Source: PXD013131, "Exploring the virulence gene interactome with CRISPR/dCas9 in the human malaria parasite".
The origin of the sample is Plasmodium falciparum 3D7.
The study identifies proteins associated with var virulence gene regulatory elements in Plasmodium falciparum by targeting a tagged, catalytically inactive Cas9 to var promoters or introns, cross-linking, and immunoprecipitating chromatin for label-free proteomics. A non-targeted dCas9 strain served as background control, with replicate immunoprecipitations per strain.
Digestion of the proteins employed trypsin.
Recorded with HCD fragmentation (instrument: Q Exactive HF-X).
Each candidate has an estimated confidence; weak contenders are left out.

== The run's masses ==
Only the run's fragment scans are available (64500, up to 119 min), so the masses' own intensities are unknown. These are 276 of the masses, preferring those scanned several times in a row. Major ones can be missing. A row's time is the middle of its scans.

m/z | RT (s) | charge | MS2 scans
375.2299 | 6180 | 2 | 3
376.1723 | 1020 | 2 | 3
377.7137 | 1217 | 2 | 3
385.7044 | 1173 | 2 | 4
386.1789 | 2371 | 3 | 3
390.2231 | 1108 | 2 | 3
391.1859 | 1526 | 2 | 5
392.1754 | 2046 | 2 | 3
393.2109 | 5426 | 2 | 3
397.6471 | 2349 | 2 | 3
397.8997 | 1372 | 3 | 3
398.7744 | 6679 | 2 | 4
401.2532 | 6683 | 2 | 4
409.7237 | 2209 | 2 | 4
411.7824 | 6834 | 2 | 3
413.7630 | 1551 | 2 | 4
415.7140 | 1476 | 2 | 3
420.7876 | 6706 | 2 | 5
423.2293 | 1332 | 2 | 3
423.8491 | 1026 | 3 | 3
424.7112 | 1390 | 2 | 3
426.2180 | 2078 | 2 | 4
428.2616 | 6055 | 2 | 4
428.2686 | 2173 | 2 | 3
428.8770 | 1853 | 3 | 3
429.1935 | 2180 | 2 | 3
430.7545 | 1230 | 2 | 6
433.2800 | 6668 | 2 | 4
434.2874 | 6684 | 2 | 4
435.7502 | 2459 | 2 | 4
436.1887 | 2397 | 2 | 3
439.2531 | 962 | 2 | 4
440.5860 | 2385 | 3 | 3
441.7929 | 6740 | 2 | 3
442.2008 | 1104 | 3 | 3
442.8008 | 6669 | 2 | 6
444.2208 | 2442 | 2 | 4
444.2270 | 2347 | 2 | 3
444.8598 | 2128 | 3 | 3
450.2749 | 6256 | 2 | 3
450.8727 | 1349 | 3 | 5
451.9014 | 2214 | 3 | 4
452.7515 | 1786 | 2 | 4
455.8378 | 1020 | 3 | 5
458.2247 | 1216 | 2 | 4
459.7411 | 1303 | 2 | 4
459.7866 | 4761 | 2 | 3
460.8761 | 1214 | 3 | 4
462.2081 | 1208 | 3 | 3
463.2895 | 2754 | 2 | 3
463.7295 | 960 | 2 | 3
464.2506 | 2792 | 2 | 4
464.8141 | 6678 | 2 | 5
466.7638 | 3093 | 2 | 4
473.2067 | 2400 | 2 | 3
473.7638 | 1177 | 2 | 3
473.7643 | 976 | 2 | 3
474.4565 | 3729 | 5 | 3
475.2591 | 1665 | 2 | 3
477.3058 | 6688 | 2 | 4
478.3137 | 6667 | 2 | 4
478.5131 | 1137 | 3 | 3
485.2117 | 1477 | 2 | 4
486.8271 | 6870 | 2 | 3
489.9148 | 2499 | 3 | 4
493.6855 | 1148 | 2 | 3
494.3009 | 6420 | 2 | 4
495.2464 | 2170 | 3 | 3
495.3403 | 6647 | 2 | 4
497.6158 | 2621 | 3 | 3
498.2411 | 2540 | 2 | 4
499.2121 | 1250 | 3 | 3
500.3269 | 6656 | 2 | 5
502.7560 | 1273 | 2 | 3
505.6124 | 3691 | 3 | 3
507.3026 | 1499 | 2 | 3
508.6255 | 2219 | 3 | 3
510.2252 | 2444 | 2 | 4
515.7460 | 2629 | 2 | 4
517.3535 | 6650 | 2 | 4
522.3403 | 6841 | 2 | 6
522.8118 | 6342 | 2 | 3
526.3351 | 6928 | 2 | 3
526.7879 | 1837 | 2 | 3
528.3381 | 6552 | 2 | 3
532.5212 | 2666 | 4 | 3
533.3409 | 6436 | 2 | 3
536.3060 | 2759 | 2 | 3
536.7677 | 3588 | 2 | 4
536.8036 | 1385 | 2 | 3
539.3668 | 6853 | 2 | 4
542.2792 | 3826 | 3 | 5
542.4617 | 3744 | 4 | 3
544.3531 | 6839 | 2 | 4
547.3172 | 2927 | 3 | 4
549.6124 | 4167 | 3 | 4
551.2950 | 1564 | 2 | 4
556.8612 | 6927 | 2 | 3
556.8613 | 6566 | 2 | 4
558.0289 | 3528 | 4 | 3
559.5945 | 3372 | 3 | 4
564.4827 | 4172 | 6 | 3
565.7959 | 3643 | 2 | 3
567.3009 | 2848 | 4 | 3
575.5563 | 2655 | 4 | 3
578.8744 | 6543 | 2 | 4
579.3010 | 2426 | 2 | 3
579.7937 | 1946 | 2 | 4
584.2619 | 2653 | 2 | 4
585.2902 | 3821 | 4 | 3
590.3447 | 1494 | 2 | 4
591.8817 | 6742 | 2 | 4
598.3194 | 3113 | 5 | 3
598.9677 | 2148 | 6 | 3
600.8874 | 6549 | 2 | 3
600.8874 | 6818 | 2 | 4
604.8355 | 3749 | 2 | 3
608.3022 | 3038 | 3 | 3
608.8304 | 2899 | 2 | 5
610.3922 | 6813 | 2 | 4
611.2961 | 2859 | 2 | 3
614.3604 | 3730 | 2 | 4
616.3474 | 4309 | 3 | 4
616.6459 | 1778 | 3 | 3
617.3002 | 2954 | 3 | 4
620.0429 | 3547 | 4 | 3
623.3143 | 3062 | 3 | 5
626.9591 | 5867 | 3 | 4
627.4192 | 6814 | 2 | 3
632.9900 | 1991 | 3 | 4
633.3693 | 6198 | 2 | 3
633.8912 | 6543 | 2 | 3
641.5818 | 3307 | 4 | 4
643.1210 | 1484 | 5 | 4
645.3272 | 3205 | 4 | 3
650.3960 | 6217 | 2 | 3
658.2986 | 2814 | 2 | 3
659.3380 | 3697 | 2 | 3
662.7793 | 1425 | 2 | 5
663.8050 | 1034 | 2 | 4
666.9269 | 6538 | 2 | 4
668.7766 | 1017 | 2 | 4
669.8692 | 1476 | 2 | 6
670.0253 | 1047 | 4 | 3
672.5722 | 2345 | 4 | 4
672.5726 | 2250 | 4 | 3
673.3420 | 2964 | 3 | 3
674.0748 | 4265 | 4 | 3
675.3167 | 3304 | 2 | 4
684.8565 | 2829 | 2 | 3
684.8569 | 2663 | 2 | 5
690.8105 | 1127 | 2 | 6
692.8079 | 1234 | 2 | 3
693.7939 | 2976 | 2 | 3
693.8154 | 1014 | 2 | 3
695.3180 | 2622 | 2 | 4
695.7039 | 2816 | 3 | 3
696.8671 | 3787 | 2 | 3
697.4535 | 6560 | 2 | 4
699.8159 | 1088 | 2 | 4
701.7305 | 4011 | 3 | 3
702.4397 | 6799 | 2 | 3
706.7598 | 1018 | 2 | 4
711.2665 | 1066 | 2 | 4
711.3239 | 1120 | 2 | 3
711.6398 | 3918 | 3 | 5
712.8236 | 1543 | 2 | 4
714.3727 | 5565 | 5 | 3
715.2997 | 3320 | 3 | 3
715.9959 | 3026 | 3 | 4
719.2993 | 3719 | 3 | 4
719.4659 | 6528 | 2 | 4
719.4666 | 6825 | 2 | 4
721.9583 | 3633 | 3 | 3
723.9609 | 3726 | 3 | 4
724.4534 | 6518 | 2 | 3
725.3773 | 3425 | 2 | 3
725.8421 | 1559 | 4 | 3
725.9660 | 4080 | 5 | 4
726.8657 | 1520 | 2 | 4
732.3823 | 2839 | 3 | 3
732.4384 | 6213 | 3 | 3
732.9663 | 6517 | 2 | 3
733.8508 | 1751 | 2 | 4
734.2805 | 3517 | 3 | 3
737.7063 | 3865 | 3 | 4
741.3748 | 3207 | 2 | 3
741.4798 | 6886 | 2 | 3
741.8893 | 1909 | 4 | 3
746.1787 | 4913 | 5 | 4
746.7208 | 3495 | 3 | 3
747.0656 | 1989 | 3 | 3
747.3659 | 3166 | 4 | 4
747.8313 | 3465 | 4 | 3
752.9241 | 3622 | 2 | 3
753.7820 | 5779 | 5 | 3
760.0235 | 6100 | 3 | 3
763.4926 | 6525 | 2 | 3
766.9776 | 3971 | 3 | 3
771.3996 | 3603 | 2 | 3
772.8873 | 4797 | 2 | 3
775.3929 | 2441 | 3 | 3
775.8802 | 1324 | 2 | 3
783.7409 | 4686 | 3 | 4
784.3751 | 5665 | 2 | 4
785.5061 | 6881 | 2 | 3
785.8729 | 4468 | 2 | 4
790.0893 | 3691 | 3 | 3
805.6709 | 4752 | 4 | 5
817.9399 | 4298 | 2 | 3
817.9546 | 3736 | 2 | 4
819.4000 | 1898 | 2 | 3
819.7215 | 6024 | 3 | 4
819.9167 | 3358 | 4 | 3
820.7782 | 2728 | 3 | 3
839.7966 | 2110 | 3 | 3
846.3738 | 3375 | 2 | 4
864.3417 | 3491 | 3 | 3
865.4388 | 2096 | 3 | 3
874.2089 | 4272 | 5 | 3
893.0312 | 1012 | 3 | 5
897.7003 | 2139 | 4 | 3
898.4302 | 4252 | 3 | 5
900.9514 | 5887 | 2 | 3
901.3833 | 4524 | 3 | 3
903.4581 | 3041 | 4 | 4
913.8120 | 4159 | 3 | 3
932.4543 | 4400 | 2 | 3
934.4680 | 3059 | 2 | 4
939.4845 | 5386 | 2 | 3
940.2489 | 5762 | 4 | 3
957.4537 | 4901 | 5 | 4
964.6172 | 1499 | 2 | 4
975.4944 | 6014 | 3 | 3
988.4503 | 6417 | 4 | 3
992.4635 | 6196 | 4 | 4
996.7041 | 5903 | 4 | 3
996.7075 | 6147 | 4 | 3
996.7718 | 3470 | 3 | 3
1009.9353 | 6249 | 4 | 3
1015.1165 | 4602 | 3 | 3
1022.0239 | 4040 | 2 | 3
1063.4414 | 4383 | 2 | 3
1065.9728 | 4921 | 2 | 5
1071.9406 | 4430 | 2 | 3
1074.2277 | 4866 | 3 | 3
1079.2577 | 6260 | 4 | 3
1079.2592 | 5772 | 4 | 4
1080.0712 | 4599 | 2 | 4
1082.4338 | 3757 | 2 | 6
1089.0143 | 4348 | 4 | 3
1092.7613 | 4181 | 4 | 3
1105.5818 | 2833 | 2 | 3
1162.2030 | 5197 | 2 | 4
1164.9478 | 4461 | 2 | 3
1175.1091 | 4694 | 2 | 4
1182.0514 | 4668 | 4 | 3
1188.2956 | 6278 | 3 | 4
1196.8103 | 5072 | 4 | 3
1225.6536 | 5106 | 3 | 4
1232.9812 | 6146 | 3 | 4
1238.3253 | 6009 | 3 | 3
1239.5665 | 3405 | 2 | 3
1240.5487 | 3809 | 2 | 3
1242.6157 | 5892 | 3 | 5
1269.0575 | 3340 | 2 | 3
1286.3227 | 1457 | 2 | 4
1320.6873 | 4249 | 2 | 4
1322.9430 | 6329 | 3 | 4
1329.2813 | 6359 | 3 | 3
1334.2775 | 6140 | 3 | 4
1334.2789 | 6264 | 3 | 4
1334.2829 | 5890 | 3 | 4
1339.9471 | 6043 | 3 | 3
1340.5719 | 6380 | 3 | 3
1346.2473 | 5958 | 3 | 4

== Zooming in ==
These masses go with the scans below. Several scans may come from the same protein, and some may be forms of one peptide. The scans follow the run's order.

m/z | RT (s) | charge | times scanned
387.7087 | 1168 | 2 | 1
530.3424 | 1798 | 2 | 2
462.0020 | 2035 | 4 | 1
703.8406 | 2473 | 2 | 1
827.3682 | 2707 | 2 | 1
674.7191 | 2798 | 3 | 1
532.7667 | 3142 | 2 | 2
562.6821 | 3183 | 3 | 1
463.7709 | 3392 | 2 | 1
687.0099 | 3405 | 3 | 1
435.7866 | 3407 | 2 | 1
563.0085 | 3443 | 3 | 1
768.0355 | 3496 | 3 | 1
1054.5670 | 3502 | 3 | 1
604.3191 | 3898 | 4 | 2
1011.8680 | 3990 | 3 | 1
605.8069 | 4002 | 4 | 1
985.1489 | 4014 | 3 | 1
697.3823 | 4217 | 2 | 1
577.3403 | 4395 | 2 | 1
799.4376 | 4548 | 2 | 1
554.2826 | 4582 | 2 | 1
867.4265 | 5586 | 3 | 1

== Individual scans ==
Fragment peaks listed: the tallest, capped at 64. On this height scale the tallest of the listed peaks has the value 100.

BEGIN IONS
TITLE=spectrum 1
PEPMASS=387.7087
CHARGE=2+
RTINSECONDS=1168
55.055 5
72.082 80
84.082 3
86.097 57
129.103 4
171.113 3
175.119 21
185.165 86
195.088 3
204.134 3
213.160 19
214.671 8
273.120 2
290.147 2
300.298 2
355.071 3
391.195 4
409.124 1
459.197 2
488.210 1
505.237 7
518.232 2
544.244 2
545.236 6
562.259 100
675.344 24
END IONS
Candidate peptides: {"VIGADGSR": "leaning, 80%"}
Annotated peaks:
* 562.26 = y6
* 185.17 = a2
* 72.08 = imm. V
* 86.10 = imm. L/I
* 675.34 = y7
* 175.12 = y1
* 213.16 = b2
* 505.24 = y5
* 545.24 = y6-NH3
* 171.11 = int(IG)
* 273.12 = y6-NH3^2
* 544.24 = y6-H2O
* 488.21 = y5-NH3

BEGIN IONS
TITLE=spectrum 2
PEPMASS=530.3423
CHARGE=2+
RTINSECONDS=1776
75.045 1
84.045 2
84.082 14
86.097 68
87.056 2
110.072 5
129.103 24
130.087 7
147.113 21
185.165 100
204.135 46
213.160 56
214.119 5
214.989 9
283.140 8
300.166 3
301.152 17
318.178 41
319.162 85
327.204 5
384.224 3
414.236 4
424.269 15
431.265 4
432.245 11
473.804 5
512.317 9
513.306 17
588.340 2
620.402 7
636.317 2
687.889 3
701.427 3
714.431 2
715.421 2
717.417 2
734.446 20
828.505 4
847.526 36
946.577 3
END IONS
Candidate peptides: unassigned

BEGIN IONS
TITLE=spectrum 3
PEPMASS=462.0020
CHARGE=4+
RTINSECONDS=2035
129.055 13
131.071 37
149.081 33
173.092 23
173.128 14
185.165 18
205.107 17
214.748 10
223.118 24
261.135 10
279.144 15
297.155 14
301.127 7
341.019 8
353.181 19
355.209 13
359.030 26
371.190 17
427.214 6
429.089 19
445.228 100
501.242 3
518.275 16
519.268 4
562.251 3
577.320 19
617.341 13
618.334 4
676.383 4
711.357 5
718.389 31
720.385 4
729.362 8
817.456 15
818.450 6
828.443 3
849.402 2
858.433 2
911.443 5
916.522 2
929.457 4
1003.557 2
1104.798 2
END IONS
Candidate peptides: {"AEGKGQGTLSVVTVYHAK": "fairly confident, 90%"}
Annotated peaks:
* 718.39 = y6
* 173.09 = a2
* 518.28 = y4
* 817.46 = y7
* 355.21 = y3
* 617.34 = y5
* 501.24 = y4-NH3
* 916.52 = y8
* 1003.56 = y9

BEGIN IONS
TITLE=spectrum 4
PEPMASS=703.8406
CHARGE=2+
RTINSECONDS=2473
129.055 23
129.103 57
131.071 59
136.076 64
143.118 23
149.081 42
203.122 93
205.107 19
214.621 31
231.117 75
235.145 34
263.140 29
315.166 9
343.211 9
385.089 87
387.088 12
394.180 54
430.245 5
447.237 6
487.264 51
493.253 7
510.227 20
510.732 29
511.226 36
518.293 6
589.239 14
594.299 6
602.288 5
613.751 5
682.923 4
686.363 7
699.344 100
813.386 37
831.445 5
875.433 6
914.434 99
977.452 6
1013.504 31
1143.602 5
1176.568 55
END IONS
Candidate peptides: {"MVYVTNPDGSPAR": "confident, 99%"}
Annotated peaks:
* 699.34 = y7
* 914.43 = y9
* 203.12 = a2
* 231.12 = b2
* 136.08 = imm. Y
* 1176.57 = y11
* 394.18 = b3
* 487.26 = y5
* 813.39 = y8
* 235.15 = int(VY-CO)
* 1013.50 = y10
* 263.14 = int(VY)
* 343.21 = y3
* 315.17 = int(VTN)
* 493.25 = b4
* 594.30 = b5
* 977.45 = b9
* 602.29 = y6
* 430.25 = y4

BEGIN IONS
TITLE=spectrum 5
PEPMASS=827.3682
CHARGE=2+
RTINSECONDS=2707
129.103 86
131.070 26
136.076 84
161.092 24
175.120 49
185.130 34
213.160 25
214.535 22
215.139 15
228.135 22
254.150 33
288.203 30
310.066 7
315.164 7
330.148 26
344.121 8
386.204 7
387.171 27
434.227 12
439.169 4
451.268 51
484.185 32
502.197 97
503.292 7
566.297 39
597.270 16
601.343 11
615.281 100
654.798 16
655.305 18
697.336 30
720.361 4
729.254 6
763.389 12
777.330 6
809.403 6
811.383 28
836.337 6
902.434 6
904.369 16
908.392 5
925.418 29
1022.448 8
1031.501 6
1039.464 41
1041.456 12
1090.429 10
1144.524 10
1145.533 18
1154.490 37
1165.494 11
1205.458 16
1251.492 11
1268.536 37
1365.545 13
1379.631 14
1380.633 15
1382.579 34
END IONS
Candidate peptides: {"GTINNDNNNMDYLR": "confident, 99%"}
Annotated peaks:
* 615.28 = b6
* 136.08 = imm. Y
* 451.27 = y3
* 175.12 = y1
* 1039.46 = y8
* 566.30 = y4
* 1154.49 = y9
* 1268.54 = y10
* 1382.58 = y11
* 254.15 = b3-H2O
* 288.20 = y2
* 697.34 = y5
* 925.42 = y7
* 811.38 = y6
* 228.14 = int(IN)
* 597.27 = b6-H2O
* 215.14 = int(TI)
* 1365.55 = y11-NH3
* 1022.45 = y8-NH3
* 344.12 = int(NND)
* 386.20 = b4
* 908.39 = y7-NH3

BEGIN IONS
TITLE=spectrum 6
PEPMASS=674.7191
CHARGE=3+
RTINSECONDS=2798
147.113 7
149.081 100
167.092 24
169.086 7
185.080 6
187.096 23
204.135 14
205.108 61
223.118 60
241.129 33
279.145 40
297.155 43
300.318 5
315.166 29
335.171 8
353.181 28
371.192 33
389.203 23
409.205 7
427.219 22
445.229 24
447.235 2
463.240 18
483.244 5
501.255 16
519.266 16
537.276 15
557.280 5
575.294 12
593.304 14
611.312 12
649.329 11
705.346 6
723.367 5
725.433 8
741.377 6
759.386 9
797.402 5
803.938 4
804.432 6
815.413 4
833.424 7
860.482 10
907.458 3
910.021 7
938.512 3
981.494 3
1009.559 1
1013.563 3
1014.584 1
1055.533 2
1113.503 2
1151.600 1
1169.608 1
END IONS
Candidate peptides: {"RQVLLN[Deamidated]GVQPSRADALVGK": "tentative, 55%"}
Annotated peaks:
* 204.14 = y2
* 860.48 = b16^2
* 725.43 = b6
* 147.11 = y1
* 910.02 = b17^2
* 803.94 = b15^2

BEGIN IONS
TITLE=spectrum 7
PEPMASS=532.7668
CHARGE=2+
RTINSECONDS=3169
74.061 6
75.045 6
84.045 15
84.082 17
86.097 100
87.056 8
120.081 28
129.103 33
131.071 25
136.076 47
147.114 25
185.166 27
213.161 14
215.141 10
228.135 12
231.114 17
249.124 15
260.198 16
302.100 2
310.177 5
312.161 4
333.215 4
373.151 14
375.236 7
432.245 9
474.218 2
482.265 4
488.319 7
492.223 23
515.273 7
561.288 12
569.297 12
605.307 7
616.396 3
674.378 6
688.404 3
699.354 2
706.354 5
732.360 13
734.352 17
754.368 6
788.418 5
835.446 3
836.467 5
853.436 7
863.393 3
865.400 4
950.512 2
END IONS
Candidate peptides: {"EFNLEGDIK": "confident, 99%"}
Annotated peaks:
* 86.10 = imm. L/I
* 129.10 = y1-H2O
* 120.08 = imm. F
* 147.11 = y1
* 84.08 = imm. K-NH3
* 260.20 = y2
* 249.12 = a2
* 84.05 = imm. E-H2O
* 373.15 = b3-H2O
* 561.29 = y5
* 432.25 = y4
* 87.06 = imm. N
* 674.38 = y6
* 788.42 = y7
* 302.10 = int(EGD)

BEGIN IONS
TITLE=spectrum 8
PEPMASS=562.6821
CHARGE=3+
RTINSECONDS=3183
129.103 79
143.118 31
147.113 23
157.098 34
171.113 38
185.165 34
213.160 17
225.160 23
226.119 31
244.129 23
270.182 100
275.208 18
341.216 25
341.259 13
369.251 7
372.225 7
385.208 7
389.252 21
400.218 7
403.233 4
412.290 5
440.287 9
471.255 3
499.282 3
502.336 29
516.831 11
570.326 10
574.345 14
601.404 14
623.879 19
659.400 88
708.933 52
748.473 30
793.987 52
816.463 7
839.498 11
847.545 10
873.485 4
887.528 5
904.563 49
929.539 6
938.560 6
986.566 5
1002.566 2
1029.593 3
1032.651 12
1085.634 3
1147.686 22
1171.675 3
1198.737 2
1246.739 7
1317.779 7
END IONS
Candidate peptides: {"VGLVAVDKGVFVLNKK": "confident, 99%"}
Annotated peaks:
* 270.18 = b3
* 659.40 = y12^2
* 129.10 = a2
* 708.93 = y13^2
* 793.99 = y15^2
* 904.56 = y8
* 171.11 = int(GL)
* 185.17 = int(LV-CO)
* 157.10 = b2
* 143.12 = int(GL-CO)
* 748.47 = y6
* 502.34 = y4
* 341.22 = int(GLVA)
* 244.13 = int(DK)
* 147.11 = y1
* 1147.69 = y10
* 389.25 = y3
* 623.88 = y11^2
* 275.21 = y2
* 213.16 = int(LV)
* 574.35 = y10^2
* 601.40 = y5
* 1032.65 = y9
* 516.83 = y9^2
* 839.50 = b9
* 847.55 = y7
* 440.29 = b5
* 400.22 = int(VDKG)
* 369.25 = b4
* 1317.78 = y12
* 385.21 = int(VAVD)
* 372.23 = y3-NH3
* 938.56 = b10
* 412.29 = a5
* 887.53 = y8-NH3
* 403.23 = int(GVFV)
* 1085.63 = b11

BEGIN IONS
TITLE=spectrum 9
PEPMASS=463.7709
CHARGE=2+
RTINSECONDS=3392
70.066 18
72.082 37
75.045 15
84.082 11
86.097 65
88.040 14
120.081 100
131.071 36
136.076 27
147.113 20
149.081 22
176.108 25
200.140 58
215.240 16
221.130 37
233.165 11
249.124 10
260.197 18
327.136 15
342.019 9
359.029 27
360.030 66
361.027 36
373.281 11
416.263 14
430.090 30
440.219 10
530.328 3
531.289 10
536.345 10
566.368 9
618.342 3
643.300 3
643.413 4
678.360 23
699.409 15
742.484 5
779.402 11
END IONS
Candidate peptides: {"NLYYILK": "fairly confident, 85%"}
Annotated peaks:
* 86.10 = imm. L/I
* 200.14 = a2
* 136.08 = imm. Y
* 147.11 = y1
* 260.20 = y2
* 699.41 = y5
* 373.28 = y3
* 84.08 = imm. K-NH3
* 440.22 = int(LYY)
* 536.35 = y4
Another precursor seems to contribute: FTFDLQR [z=2] - b2 249.12, y3 416.26, y4 531.29, y5 678.36, y6 779.40

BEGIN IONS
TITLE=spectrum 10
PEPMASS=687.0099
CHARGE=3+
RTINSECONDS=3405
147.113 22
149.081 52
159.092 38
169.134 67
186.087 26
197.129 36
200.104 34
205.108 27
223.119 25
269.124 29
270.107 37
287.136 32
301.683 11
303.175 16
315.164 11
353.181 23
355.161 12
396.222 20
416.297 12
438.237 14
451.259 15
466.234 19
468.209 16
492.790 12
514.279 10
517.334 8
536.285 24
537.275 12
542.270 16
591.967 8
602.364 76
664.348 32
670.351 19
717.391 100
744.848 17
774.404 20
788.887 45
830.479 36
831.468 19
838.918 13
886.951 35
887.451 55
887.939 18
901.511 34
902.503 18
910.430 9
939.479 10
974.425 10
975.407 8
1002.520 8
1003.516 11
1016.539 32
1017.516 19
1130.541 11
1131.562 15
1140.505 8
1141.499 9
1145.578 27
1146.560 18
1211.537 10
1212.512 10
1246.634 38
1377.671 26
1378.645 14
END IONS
Candidate peptides: {"QGTPVAQMTEDAIDGERLK": "confident, 99%"}
Annotated peaks:
* 717.39 = y6
* 602.36 = y5
* 169.13 = int(PV-CO)
* 887.45 = y16^2 isotope
* 788.89 = y14^2
* 1246.63 = y11
* 270.11 = b3-NH3
* 830.48 = y7
* 197.13 = int(PV)
* 886.95 = y16^2
* 901.51 = y8
* 200.10 = int(AQ)
* 287.14 = b3
* 1016.54 = y9
* 664.35 = b7-H2O
* 269.12 = b3-H2O
* 1145.58 = y10
* 186.09 = b2
* 1377.67 = y12
* 536.29 = b6-H2O
* 147.11 = y1
* 396.22 = int(PVAQ)
* 466.23 = b5-NH3
* 744.85 = y13-NH3^2
* 451.26 = y8^2
* 416.30 = y3
* 537.28 = b6-NH3
* 301.68 = y5^2
* 1211.54 = b12-H2O
* 1212.51 = b12-NH3
* 1141.50 = b11-NH3
* 1140.51 = b11-H2O

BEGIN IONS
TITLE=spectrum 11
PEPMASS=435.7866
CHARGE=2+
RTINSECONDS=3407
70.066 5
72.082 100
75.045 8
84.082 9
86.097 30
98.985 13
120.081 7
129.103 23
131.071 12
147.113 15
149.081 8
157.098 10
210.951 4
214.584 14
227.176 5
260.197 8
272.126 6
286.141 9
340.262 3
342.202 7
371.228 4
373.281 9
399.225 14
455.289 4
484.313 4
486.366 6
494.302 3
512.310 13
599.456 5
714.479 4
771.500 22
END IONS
Candidate peptides: {"VGDIILIK": "confident, 99%"}
Annotated peaks:
* 72.08 = imm. V
* 86.10 = imm. L/I
* 129.10 = a2
* 771.50 = y7
* 147.11 = y1
* 399.23 = int(GDII)
* 157.10 = b2
* 286.14 = int(GDI)
* 84.08 = imm. K-NH3
* 373.28 = y3
* 260.20 = y2
* 342.20 = int(DII)
* 486.37 = y4
* 272.13 = b3
* 599.46 = y5
* 227.18 = int(II)
* 714.48 = y6
* 455.29 = int(DIIL)
* 340.26 = int(IIL)

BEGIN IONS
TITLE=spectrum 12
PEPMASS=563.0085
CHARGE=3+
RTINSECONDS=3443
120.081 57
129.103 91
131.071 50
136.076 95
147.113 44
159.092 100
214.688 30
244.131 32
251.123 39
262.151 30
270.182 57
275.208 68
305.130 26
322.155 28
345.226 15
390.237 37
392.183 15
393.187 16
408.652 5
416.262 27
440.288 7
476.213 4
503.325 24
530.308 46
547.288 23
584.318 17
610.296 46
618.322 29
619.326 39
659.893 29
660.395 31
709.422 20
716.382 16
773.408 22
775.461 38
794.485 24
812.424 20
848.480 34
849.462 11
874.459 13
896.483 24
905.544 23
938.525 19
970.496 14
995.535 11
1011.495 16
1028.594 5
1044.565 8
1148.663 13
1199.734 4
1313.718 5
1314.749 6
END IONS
Against scan 8, the neutral mass is about 0.98 Da heavier. Shared peaks include that scan's b3, b5, y1 and y2. Moved by the same mass, divided by the ion's charge: scan 8's y3 to 390.24, y4 to 503.33, y8 to 905.54, y10 to 1148.66, y12^2 to 659.89.
Candidate peptides: {"VGLVAVDKGVFVLN[Deamidated]KK": "confident, 99%"}
Annotated peaks:
* 129.10 = a2
* 275.21 = y2
* 270.18 = b3
* 120.08 = imm. F
* 147.11 = y1
* 390.24 = y3
* 660.40 = y12^2 isotope
* 659.89 = y12^2
* 794.49 = y15^2
* 503.33 = y4
* 905.54 = y8
* 709.42 = y13^2
* 1148.66 = y10
* 440.29 = b5

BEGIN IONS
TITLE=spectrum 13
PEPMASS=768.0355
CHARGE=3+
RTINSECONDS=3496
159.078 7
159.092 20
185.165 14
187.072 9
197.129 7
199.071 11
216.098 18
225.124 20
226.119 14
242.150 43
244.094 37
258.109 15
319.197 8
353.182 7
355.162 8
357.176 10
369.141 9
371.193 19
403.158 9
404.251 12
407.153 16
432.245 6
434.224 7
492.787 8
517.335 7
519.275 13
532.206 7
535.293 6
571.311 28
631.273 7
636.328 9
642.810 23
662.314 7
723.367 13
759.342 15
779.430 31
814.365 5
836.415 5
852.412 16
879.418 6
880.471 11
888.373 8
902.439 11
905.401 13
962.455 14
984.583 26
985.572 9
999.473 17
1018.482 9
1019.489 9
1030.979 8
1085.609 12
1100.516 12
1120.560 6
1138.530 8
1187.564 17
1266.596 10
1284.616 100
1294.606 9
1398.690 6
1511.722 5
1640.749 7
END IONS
Candidate peptides: {"IQEQYENLPSTFESTMKEK": "confident, 99%"}
Annotated peaks:
* 1284.62 = y11
* 242.15 = b2
* 244.09 = int(EN)
* 642.81 = y11^2
* 225.12 = b2-NH3
* 371.19 = b3
* 216.10 = int(EN-CO)
* 999.47 = y8
* 1187.56 = y10
* 852.41 = y7
* 407.15 = int(YEN)
* 258.11 = int(QE)
* 723.37 = y6
* 905.40 = b7
* 404.25 = y3
* 357.18 = int(ENL)
* 1266.60 = y11-H2O
* 1019.49 = b8 isotope
* 1018.48 = b8
* 1030.98 = y17^2
* 888.37 = b7-NH3
* 662.31 = b5
* 353.18 = b3-H2O
* 535.29 = y4

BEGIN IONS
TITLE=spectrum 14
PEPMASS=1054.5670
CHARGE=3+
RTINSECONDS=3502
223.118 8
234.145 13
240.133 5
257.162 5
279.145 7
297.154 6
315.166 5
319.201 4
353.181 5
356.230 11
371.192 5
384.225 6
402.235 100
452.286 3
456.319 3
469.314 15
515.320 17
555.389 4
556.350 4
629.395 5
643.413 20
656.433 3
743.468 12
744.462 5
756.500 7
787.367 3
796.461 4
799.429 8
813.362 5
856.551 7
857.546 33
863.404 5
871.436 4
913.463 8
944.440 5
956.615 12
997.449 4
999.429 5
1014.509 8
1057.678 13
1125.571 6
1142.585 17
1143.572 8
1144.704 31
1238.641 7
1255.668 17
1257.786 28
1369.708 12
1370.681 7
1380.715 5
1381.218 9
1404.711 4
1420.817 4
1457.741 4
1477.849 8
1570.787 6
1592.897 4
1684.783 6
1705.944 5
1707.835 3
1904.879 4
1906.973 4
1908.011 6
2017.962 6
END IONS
Candidate peptides: {"KQVLSNENTQLNSNNGYLSTVTIKIPASK": "confident, 99%"}
Annotated peaks:
* 402.24 = y4
* 857.55 = y8
* 1144.70 = y11
* 1257.79 = y12
* 643.41 = y6
* 1255.67 = b11
* 515.32 = y5
* 1142.59 = b10
* 469.31 = b4
* 234.15 = y2
* 1057.68 = y10
* 956.62 = y9
* 1369.71 = b12
* 356.23 = b3
* 1381.22 = b25^2 isotope
* 1014.51 = b9
* 1477.85 = y14
* 913.46 = b8
* 799.43 = b7
* 756.50 = y7
* 1238.64 = b11-NH3
* 1570.79 = b14
* 2017.96 = b18
* 1125.57 = b10-NH3
* 297.15 = int(LSN-H2O)
* 384.23 = y4-H2O
* 1705.94 = y16
* 257.16 = b2
* 240.13 = b2-NH3
* 315.17 = int(LSN)
* 1380.72 = b25^2
* 944.44 = b17-NH3^2
* 629.40 = y12^2
* 871.44 = b16^2
* 556.35 = b5
* 1420.82 = y13
* 1904.88 = b17
* 796.46 = y15^2
* 452.29 = b4-NH3
* 456.32 = int(TIKI)

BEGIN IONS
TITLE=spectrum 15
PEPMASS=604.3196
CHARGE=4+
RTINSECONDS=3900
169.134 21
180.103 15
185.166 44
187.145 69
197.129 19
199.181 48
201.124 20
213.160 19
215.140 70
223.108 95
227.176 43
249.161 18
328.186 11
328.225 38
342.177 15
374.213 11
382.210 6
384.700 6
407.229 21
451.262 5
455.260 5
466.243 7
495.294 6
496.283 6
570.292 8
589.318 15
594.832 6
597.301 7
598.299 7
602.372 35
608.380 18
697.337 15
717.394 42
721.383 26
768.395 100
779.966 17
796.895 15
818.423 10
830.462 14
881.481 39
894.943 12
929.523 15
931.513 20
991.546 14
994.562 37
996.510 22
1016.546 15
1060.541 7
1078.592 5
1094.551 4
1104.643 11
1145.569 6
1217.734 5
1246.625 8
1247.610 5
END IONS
Relative to scan 10, this peptide measures about 355.24 Da heavier. Shared peaks include scan 10's y5, y6, y7, y8^2, y9, y10 and y11.
Candidate peptides: {"ILLQGTPVAQM[Oxidation]TEDAIDGERLK": "confident, 99%"}
Annotated peaks:
* 199.18 = a2
* 227.18 = b2
* 717.39 = y6
* 602.37 = y5
* 407.23 = y7-NH3^2
* 608.38 = b6-H2O
* 697.34 = y12^2
* 796.90 = y14^2
* 1016.55 = y9
* 830.46 = y7
* 894.94 = y16^2
* 1104.64 = b11-CH4SO
* 1246.63 = y11
* 1145.57 = y10
* 451.26 = y8^2
* 1094.55 = y20^2

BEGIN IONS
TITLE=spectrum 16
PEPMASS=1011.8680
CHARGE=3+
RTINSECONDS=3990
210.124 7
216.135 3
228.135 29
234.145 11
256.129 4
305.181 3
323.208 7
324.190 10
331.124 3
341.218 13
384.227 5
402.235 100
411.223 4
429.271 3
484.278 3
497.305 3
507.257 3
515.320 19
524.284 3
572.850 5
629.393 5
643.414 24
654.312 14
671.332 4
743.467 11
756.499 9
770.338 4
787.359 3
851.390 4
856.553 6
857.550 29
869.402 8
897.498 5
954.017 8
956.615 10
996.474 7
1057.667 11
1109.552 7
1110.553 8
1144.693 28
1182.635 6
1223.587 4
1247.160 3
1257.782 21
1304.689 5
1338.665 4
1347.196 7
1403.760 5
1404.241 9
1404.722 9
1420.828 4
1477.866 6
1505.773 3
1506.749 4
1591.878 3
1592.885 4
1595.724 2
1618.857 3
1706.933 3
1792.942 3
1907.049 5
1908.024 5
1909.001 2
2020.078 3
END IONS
Compared with scan 14, the neutral mass is about 128.10 Da lighter. Recurring here: that scan's y8, y9, y10, y11, y12, y12^2, y13 and y14. Moved by the same mass: that scan's b3 to 228.14 (b2 here), b4 to 341.22 (b3 here), b7 to 671.33 (b6 here).
Candidate peptides: {"QVLSNENTQLNSNNGYLSTVTIKIPASK": "confident, 99%"}
Annotated peaks:
* 402.24 = y4
* 857.55 = y8
* 228.14 = b2
* 1144.69 = y11
* 643.41 = y6
* 1257.78 = y12
* 515.32 = y5
* 654.31 = b6-NH3
* 341.22 = b3
* 234.15 = y2
* 1057.67 = y10
* 956.62 = y9
* 324.19 = b3-NH3
* 756.50 = y7
* 954.02 = y18^2
* 869.40 = b8-NH3
* 1110.55 = b10-NH3
* 1109.55 = b10-H2O
* 996.47 = b9-H2O
* 323.21 = b3-H2O
* 210.12 = b2-H2O
* 1347.20 = y25^2
* 1477.87 = y14
* 572.85 = y11^2
* 384.23 = y4-H2O
* 1907.05 = y18
* 629.39 = y12^2
* 1223.59 = b11-H2O
* 256.13 = int(PAS)
* 1338.67 = y25-NH3^2
* 671.33 = b6
* 411.22 = b4-NH3
* 1420.83 = y13
* 497.31 = y5-H2O
* 305.18 = y3
* 429.27 = y8^2
* 216.14 = y2-H2O
* 331.12 = int(SNE)
* 524.28 = b5-H2O
* 1595.72 = b15-H2O

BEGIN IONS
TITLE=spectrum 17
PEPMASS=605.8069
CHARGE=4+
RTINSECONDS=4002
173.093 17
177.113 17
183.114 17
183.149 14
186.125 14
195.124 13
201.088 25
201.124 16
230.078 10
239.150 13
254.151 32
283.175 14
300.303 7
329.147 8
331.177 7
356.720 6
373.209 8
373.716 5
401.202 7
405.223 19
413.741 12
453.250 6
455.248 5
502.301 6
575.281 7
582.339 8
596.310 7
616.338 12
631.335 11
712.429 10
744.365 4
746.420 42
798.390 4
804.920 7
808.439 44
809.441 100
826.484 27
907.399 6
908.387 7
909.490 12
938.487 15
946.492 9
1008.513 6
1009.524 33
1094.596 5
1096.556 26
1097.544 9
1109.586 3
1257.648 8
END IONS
Candidate peptides: {"EAVNDPWTHLYGKYPNIQFK": "fairly confident, 90%"}
Annotated peaks:
* 746.42 = y6
* 201.09 = b2
* 173.09 = a2
* 909.49 = y7
* 631.34 = y15^3
* 946.49 = y15^2
* 329.15 = int(VND)
* 1257.65 = y10
* 804.92 = y13^2
* 373.72 = y6^2
* 1094.60 = y9
* 455.25 = y7^2
* 798.39 = int(PWTHLY)
Another precursor seems to contribute: LSAEPEFFIR [z=2] - b2 201.12, b4 401.20, y4 582.34, y6 808.44, y8 1008.51

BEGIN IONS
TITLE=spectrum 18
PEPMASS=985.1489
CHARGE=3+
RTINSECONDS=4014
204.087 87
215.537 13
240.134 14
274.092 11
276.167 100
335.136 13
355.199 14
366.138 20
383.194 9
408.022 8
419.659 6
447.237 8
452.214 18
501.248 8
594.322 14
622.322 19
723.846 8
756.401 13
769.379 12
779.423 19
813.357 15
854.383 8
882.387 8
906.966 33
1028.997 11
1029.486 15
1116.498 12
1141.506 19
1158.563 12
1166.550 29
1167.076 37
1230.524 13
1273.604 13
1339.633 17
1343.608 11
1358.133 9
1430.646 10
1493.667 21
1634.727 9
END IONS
Candidate peptides: {"Q[Ammonia-loss]KPDGIFQEDGPVIHQEMIGGFRDTR": "doubtful, 35%"}
Annotated peaks:
* 276.17 = y2
* 906.97 = y16^2
* 1166.55 = y20^2
* 622.32 = b6
* 1141.51 = b10
* 452.21 = b4
* 1339.63 = b24^2
* 594.32 = a6
* 240.13 = b2
* 1273.60 = b23-NH3^2
* 769.38 = b7
* 1029.00 = y18^2
* 383.19 = int(PDGI)
* 723.85 = y12^2

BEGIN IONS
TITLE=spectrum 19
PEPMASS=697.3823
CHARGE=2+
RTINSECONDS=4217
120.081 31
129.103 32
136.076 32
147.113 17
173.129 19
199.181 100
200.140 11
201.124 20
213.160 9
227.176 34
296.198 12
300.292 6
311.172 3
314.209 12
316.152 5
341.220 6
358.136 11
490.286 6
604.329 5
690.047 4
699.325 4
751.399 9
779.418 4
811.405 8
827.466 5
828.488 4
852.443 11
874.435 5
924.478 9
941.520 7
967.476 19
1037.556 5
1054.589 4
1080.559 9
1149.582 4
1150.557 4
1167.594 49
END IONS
Candidate peptides: {"IISLDTFNTIEK": "confident, 99%"}
Annotated peaks:
* 199.18 = a2
* 1167.59 = y10
* 227.18 = b2
* 129.10 = y1-H2O
* 120.08 = imm. F
* 201.12 = int(IS)
* 173.13 = int(IS-CO)
* 967.48 = y8
* 147.11 = y1
* 296.20 = b3-H2O
* 314.21 = b3
* 852.44 = y7
* 751.40 = y6
* 1080.56 = y9
* 490.29 = y4
* 604.33 = y5
* 316.15 = int(SLD)
* 1150.56 = y10-NH3
* 1149.58 = y10-H2O

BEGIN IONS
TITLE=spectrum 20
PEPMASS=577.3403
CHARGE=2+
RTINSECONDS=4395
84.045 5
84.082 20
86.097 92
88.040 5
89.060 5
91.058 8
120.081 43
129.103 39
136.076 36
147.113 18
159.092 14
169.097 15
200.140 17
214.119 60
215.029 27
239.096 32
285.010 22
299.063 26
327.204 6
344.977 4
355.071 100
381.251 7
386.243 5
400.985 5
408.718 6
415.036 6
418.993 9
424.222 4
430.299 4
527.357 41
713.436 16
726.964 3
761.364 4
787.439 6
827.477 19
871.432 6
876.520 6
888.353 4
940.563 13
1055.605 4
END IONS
Candidate peptides: {"VNINWPGLLK": "confident, 99%"}
Annotated peaks:
* 86.10 = imm. L/I
* 214.12 = b2
* 527.36 = y5
* 129.10 = y1-H2O
* 84.08 = imm. K-NH3
* 827.48 = y7
* 147.11 = y1
* 713.44 = y6
* 159.09 = imm. W
* 940.56 = y8
* 381.25 = int(PGLL)
* 327.20 = b3
* 424.22 = b4-NH3
* 430.30 = y4

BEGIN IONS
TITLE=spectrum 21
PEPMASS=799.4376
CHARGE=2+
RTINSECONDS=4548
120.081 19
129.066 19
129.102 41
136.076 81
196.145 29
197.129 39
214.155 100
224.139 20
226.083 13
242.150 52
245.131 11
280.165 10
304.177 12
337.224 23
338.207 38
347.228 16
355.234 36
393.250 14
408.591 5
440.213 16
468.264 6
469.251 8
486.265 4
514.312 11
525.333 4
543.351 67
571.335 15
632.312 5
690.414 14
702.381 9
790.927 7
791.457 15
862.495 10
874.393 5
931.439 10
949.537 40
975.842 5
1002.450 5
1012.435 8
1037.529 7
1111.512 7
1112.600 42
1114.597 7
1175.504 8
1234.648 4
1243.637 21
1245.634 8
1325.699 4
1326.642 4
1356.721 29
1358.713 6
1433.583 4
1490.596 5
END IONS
Candidate peptides: {"QILMYSATFPVTVK": "confident, 99%"}
Annotated peaks:
* 214.16 = a2
* 136.08 = imm. Y
* 543.35 = y5
* 242.15 = b2
* 1112.60 = y10
* 129.10 = y1-H2O
* 949.54 = y9
* 197.13 = int(PV)
* 338.21 = b3-NH3
* 355.23 = b3
* 1356.72 = y12
* 337.22 = b3-H2O
* 1243.64 = y11
* 224.14 = b2-H2O
* 120.08 = imm. F
* 347.23 = y3
* 791.46 = y7
* 690.41 = y6
* 245.13 = int(LM)
* 862.50 = y8
* 469.25 = b4-NH3
* 790.93 = p-NH3^2
* 1037.53 = b9-H2O
* 468.26 = b4-H2O
* 632.31 = b5-NH3
* 525.33 = y5-H2O
* 486.27 = b4

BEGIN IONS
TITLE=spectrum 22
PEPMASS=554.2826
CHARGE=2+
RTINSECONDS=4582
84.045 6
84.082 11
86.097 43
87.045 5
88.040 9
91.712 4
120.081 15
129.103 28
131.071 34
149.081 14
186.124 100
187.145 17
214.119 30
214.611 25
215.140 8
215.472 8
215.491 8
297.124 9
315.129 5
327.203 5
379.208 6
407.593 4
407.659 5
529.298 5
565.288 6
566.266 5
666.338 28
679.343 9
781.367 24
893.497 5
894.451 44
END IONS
Candidate peptides: {"NVLDTWFGR": "confident, 99%"}
Annotated peaks:
* 186.12 = a2
* 894.45 = y7
* 86.10 = imm. L/I
* 214.12 = b2
* 666.34 = y5
* 781.37 = y6
* 120.08 = imm. F
* 88.04 = imm. D
* 565.29 = y4
* 379.21 = y3
* 327.20 = b3

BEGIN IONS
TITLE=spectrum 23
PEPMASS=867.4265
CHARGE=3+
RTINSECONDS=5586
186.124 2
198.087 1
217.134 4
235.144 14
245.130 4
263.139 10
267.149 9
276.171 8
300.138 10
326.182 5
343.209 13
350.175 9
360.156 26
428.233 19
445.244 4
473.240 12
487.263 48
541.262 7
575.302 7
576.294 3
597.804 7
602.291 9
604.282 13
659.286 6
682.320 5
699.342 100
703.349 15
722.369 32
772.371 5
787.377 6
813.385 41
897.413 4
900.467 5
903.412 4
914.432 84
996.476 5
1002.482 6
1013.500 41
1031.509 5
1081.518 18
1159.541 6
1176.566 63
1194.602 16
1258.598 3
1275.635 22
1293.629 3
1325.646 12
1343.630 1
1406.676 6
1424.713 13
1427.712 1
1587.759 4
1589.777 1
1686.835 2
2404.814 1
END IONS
Against scan 4, this peptide measures about 1193.59 Da heavier. The peaks in common include scan 4's y3, y5, y6, y7, y8, y9, y10 and y11. Shifted by that mass: that scan's b2 to 1424.71 (b12 here), b4 to 1686.84 (b14 here).
Candidate peptides: {"FFKPAMPFDLMVYVTNPDGSPAR": "confident, 99%"}
Annotated peaks:
* 699.34 = y7
* 914.43 = y9
* 1176.57 = y11
* 487.26 = y5
* 813.39 = y8
* 1013.50 = y10
* 722.37 = b6
* 360.16 = int(PFD)
* 1275.64 = y12
* 428.23 = int(KPAM)
* 1081.52 = b9
* 1194.60 = b10
* 703.35 = int(PFDLMV)
* 235.14 = int(VY-CO)
* 604.28 = int(PFDLM)
* 343.21 = y3
* 1424.71 = b12
* 1325.65 = b11
* 473.24 = int(PFDL)
* 263.14 = int(VY)
* 300.14 = int(PAM)
* 350.18 = y7^2
* 267.15 = a2
* 602.29 = y6
* 276.17 = int(FK)
* 541.26 = b9^2
* 597.80 = b10^2
* 1406.68 = y13
* 659.29 = int(PAMPFD)
* 1159.54 = y11-NH3
* 996.48 = y10-NH3
* 682.32 = y7-NH3
* 326.18 = y3-NH3
* 217.13 = int(PF-CO)
* 897.41 = y9-NH3
* 245.13 = int(PF)
* 1258.60 = y12-NH3
* 1686.84 = b14

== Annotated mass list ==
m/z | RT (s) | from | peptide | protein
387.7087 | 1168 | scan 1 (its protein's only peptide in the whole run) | VIGADGSR (uncertain) | EMP1 protein (A0A5P1A2Q0), if the peptide is right (rests on one peptide)
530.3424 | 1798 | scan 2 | unassigned | -
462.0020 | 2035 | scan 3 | AEGKGQGTLSVVTVYHAK | C3 of Bos taurus, a contaminant
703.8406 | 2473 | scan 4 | MVYVTNPDGSPAR | C3 of Bos taurus, a contaminant
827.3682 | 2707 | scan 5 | GTINNDNNNMDYLR | Eukaryotic translation initation factor 4 gamma (C0H5B1)
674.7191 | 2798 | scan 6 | RQVLLN[Deamidated]GVQPSRADALVGK (uncertain) | C3 of Bos taurus, a contaminant, if the peptide is right
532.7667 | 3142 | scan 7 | EFNLEGDIK | RNA cytidine acetyltransferase (Q8IJJ5)
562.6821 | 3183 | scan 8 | VGLVAVDKGVFVLNKK | C3 of Bos taurus, a contaminant
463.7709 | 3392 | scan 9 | NLYYILK | Phospholipid-transporting ATPase, putative (Q8I5I3)
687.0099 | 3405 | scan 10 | QGTPVAQMTEDAIDGERLK | C3 of Bos taurus, a contaminant
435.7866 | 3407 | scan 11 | VGDIILIK | Phospholipid-transporting ATPase, putative (Q8I5I3)
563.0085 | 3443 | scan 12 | VGLVAVDKGVFVLN[Deamidated]KK | C3 of Bos taurus, a contaminant
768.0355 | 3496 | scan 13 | IQEQYENLPSTFESTMKEK | Eukaryotic translation initation factor 4 gamma (C0H5B1)
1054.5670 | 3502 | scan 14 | KQVLSNENTQLNSNNGYLSTVTIKIPASK | C3 of Bos taurus, a contaminant
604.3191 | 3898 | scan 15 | ILLQGTPVAQM[Oxidation]TEDAIDGERLK | C3 of Bos taurus, a contaminant
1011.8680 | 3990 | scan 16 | QVLSNENTQLNSNNGYLSTVTIKIPASK | C3 of Bos taurus, a contaminant
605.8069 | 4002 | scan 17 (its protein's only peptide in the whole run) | EAVNDPWTHLYGKYPNIQFK | Uncharacterized protein (Q8IBX7) (rests on one peptide)
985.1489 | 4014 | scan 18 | Q[Ammonia-loss]KPDGIFQEDGPVIHQEMIGGFRDTR (only a guess) | C3 of Bos taurus, a contaminant, if the peptide is right
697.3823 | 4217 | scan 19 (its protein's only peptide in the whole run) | IISLDTFNTIEK | Eukaryotic translation initiation factor 4E, putative (B9ZSJ0) (rests on one peptide)
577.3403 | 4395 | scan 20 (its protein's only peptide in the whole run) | VNINWPGLLK | Hsp70 nucleotide exchange factor FES1 (Q9U0I2) (rests on one peptide)
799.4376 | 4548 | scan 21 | QILMYSATFPVTVK | RNA helicase (O97285)
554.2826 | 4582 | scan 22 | NVLDTWFGR | Eukaryotic translation initation factor 4 gamma (C0H5B1)
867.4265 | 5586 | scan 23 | FFKPAMPFDLMVYVTNPDGSPAR | C3 of Bos taurus, a contaminant

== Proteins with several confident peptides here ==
- Scans 3, 4, 8, 10, 12, 14, 15, 16 and 23: 8 peptides of Complement C3 (C3, Q2UVX4, Bos taurus), a common contaminant. These scans cover residues 66-94, 362-384, 591-606, 979-1000 and 1333-1350 of its 1661 residues. Scans 6 and 18 may belong here too.
- Scans 5, 13 and 22: 3 peptides of Eukaryotic translation initation factor 4 gamma (PF3D7_1312900, C0H5B1). These scans cover residues 387-400, 1048-1066 and 1149-1157 of its 1255 residues.
- Scans 9 and 11: 2 peptides of Phospholipid-transporting ATPase, putative (PF3D7_1223400, Q8I5I3). These scans cover residues 164-171 and 1011-1017 of its 1618 residues.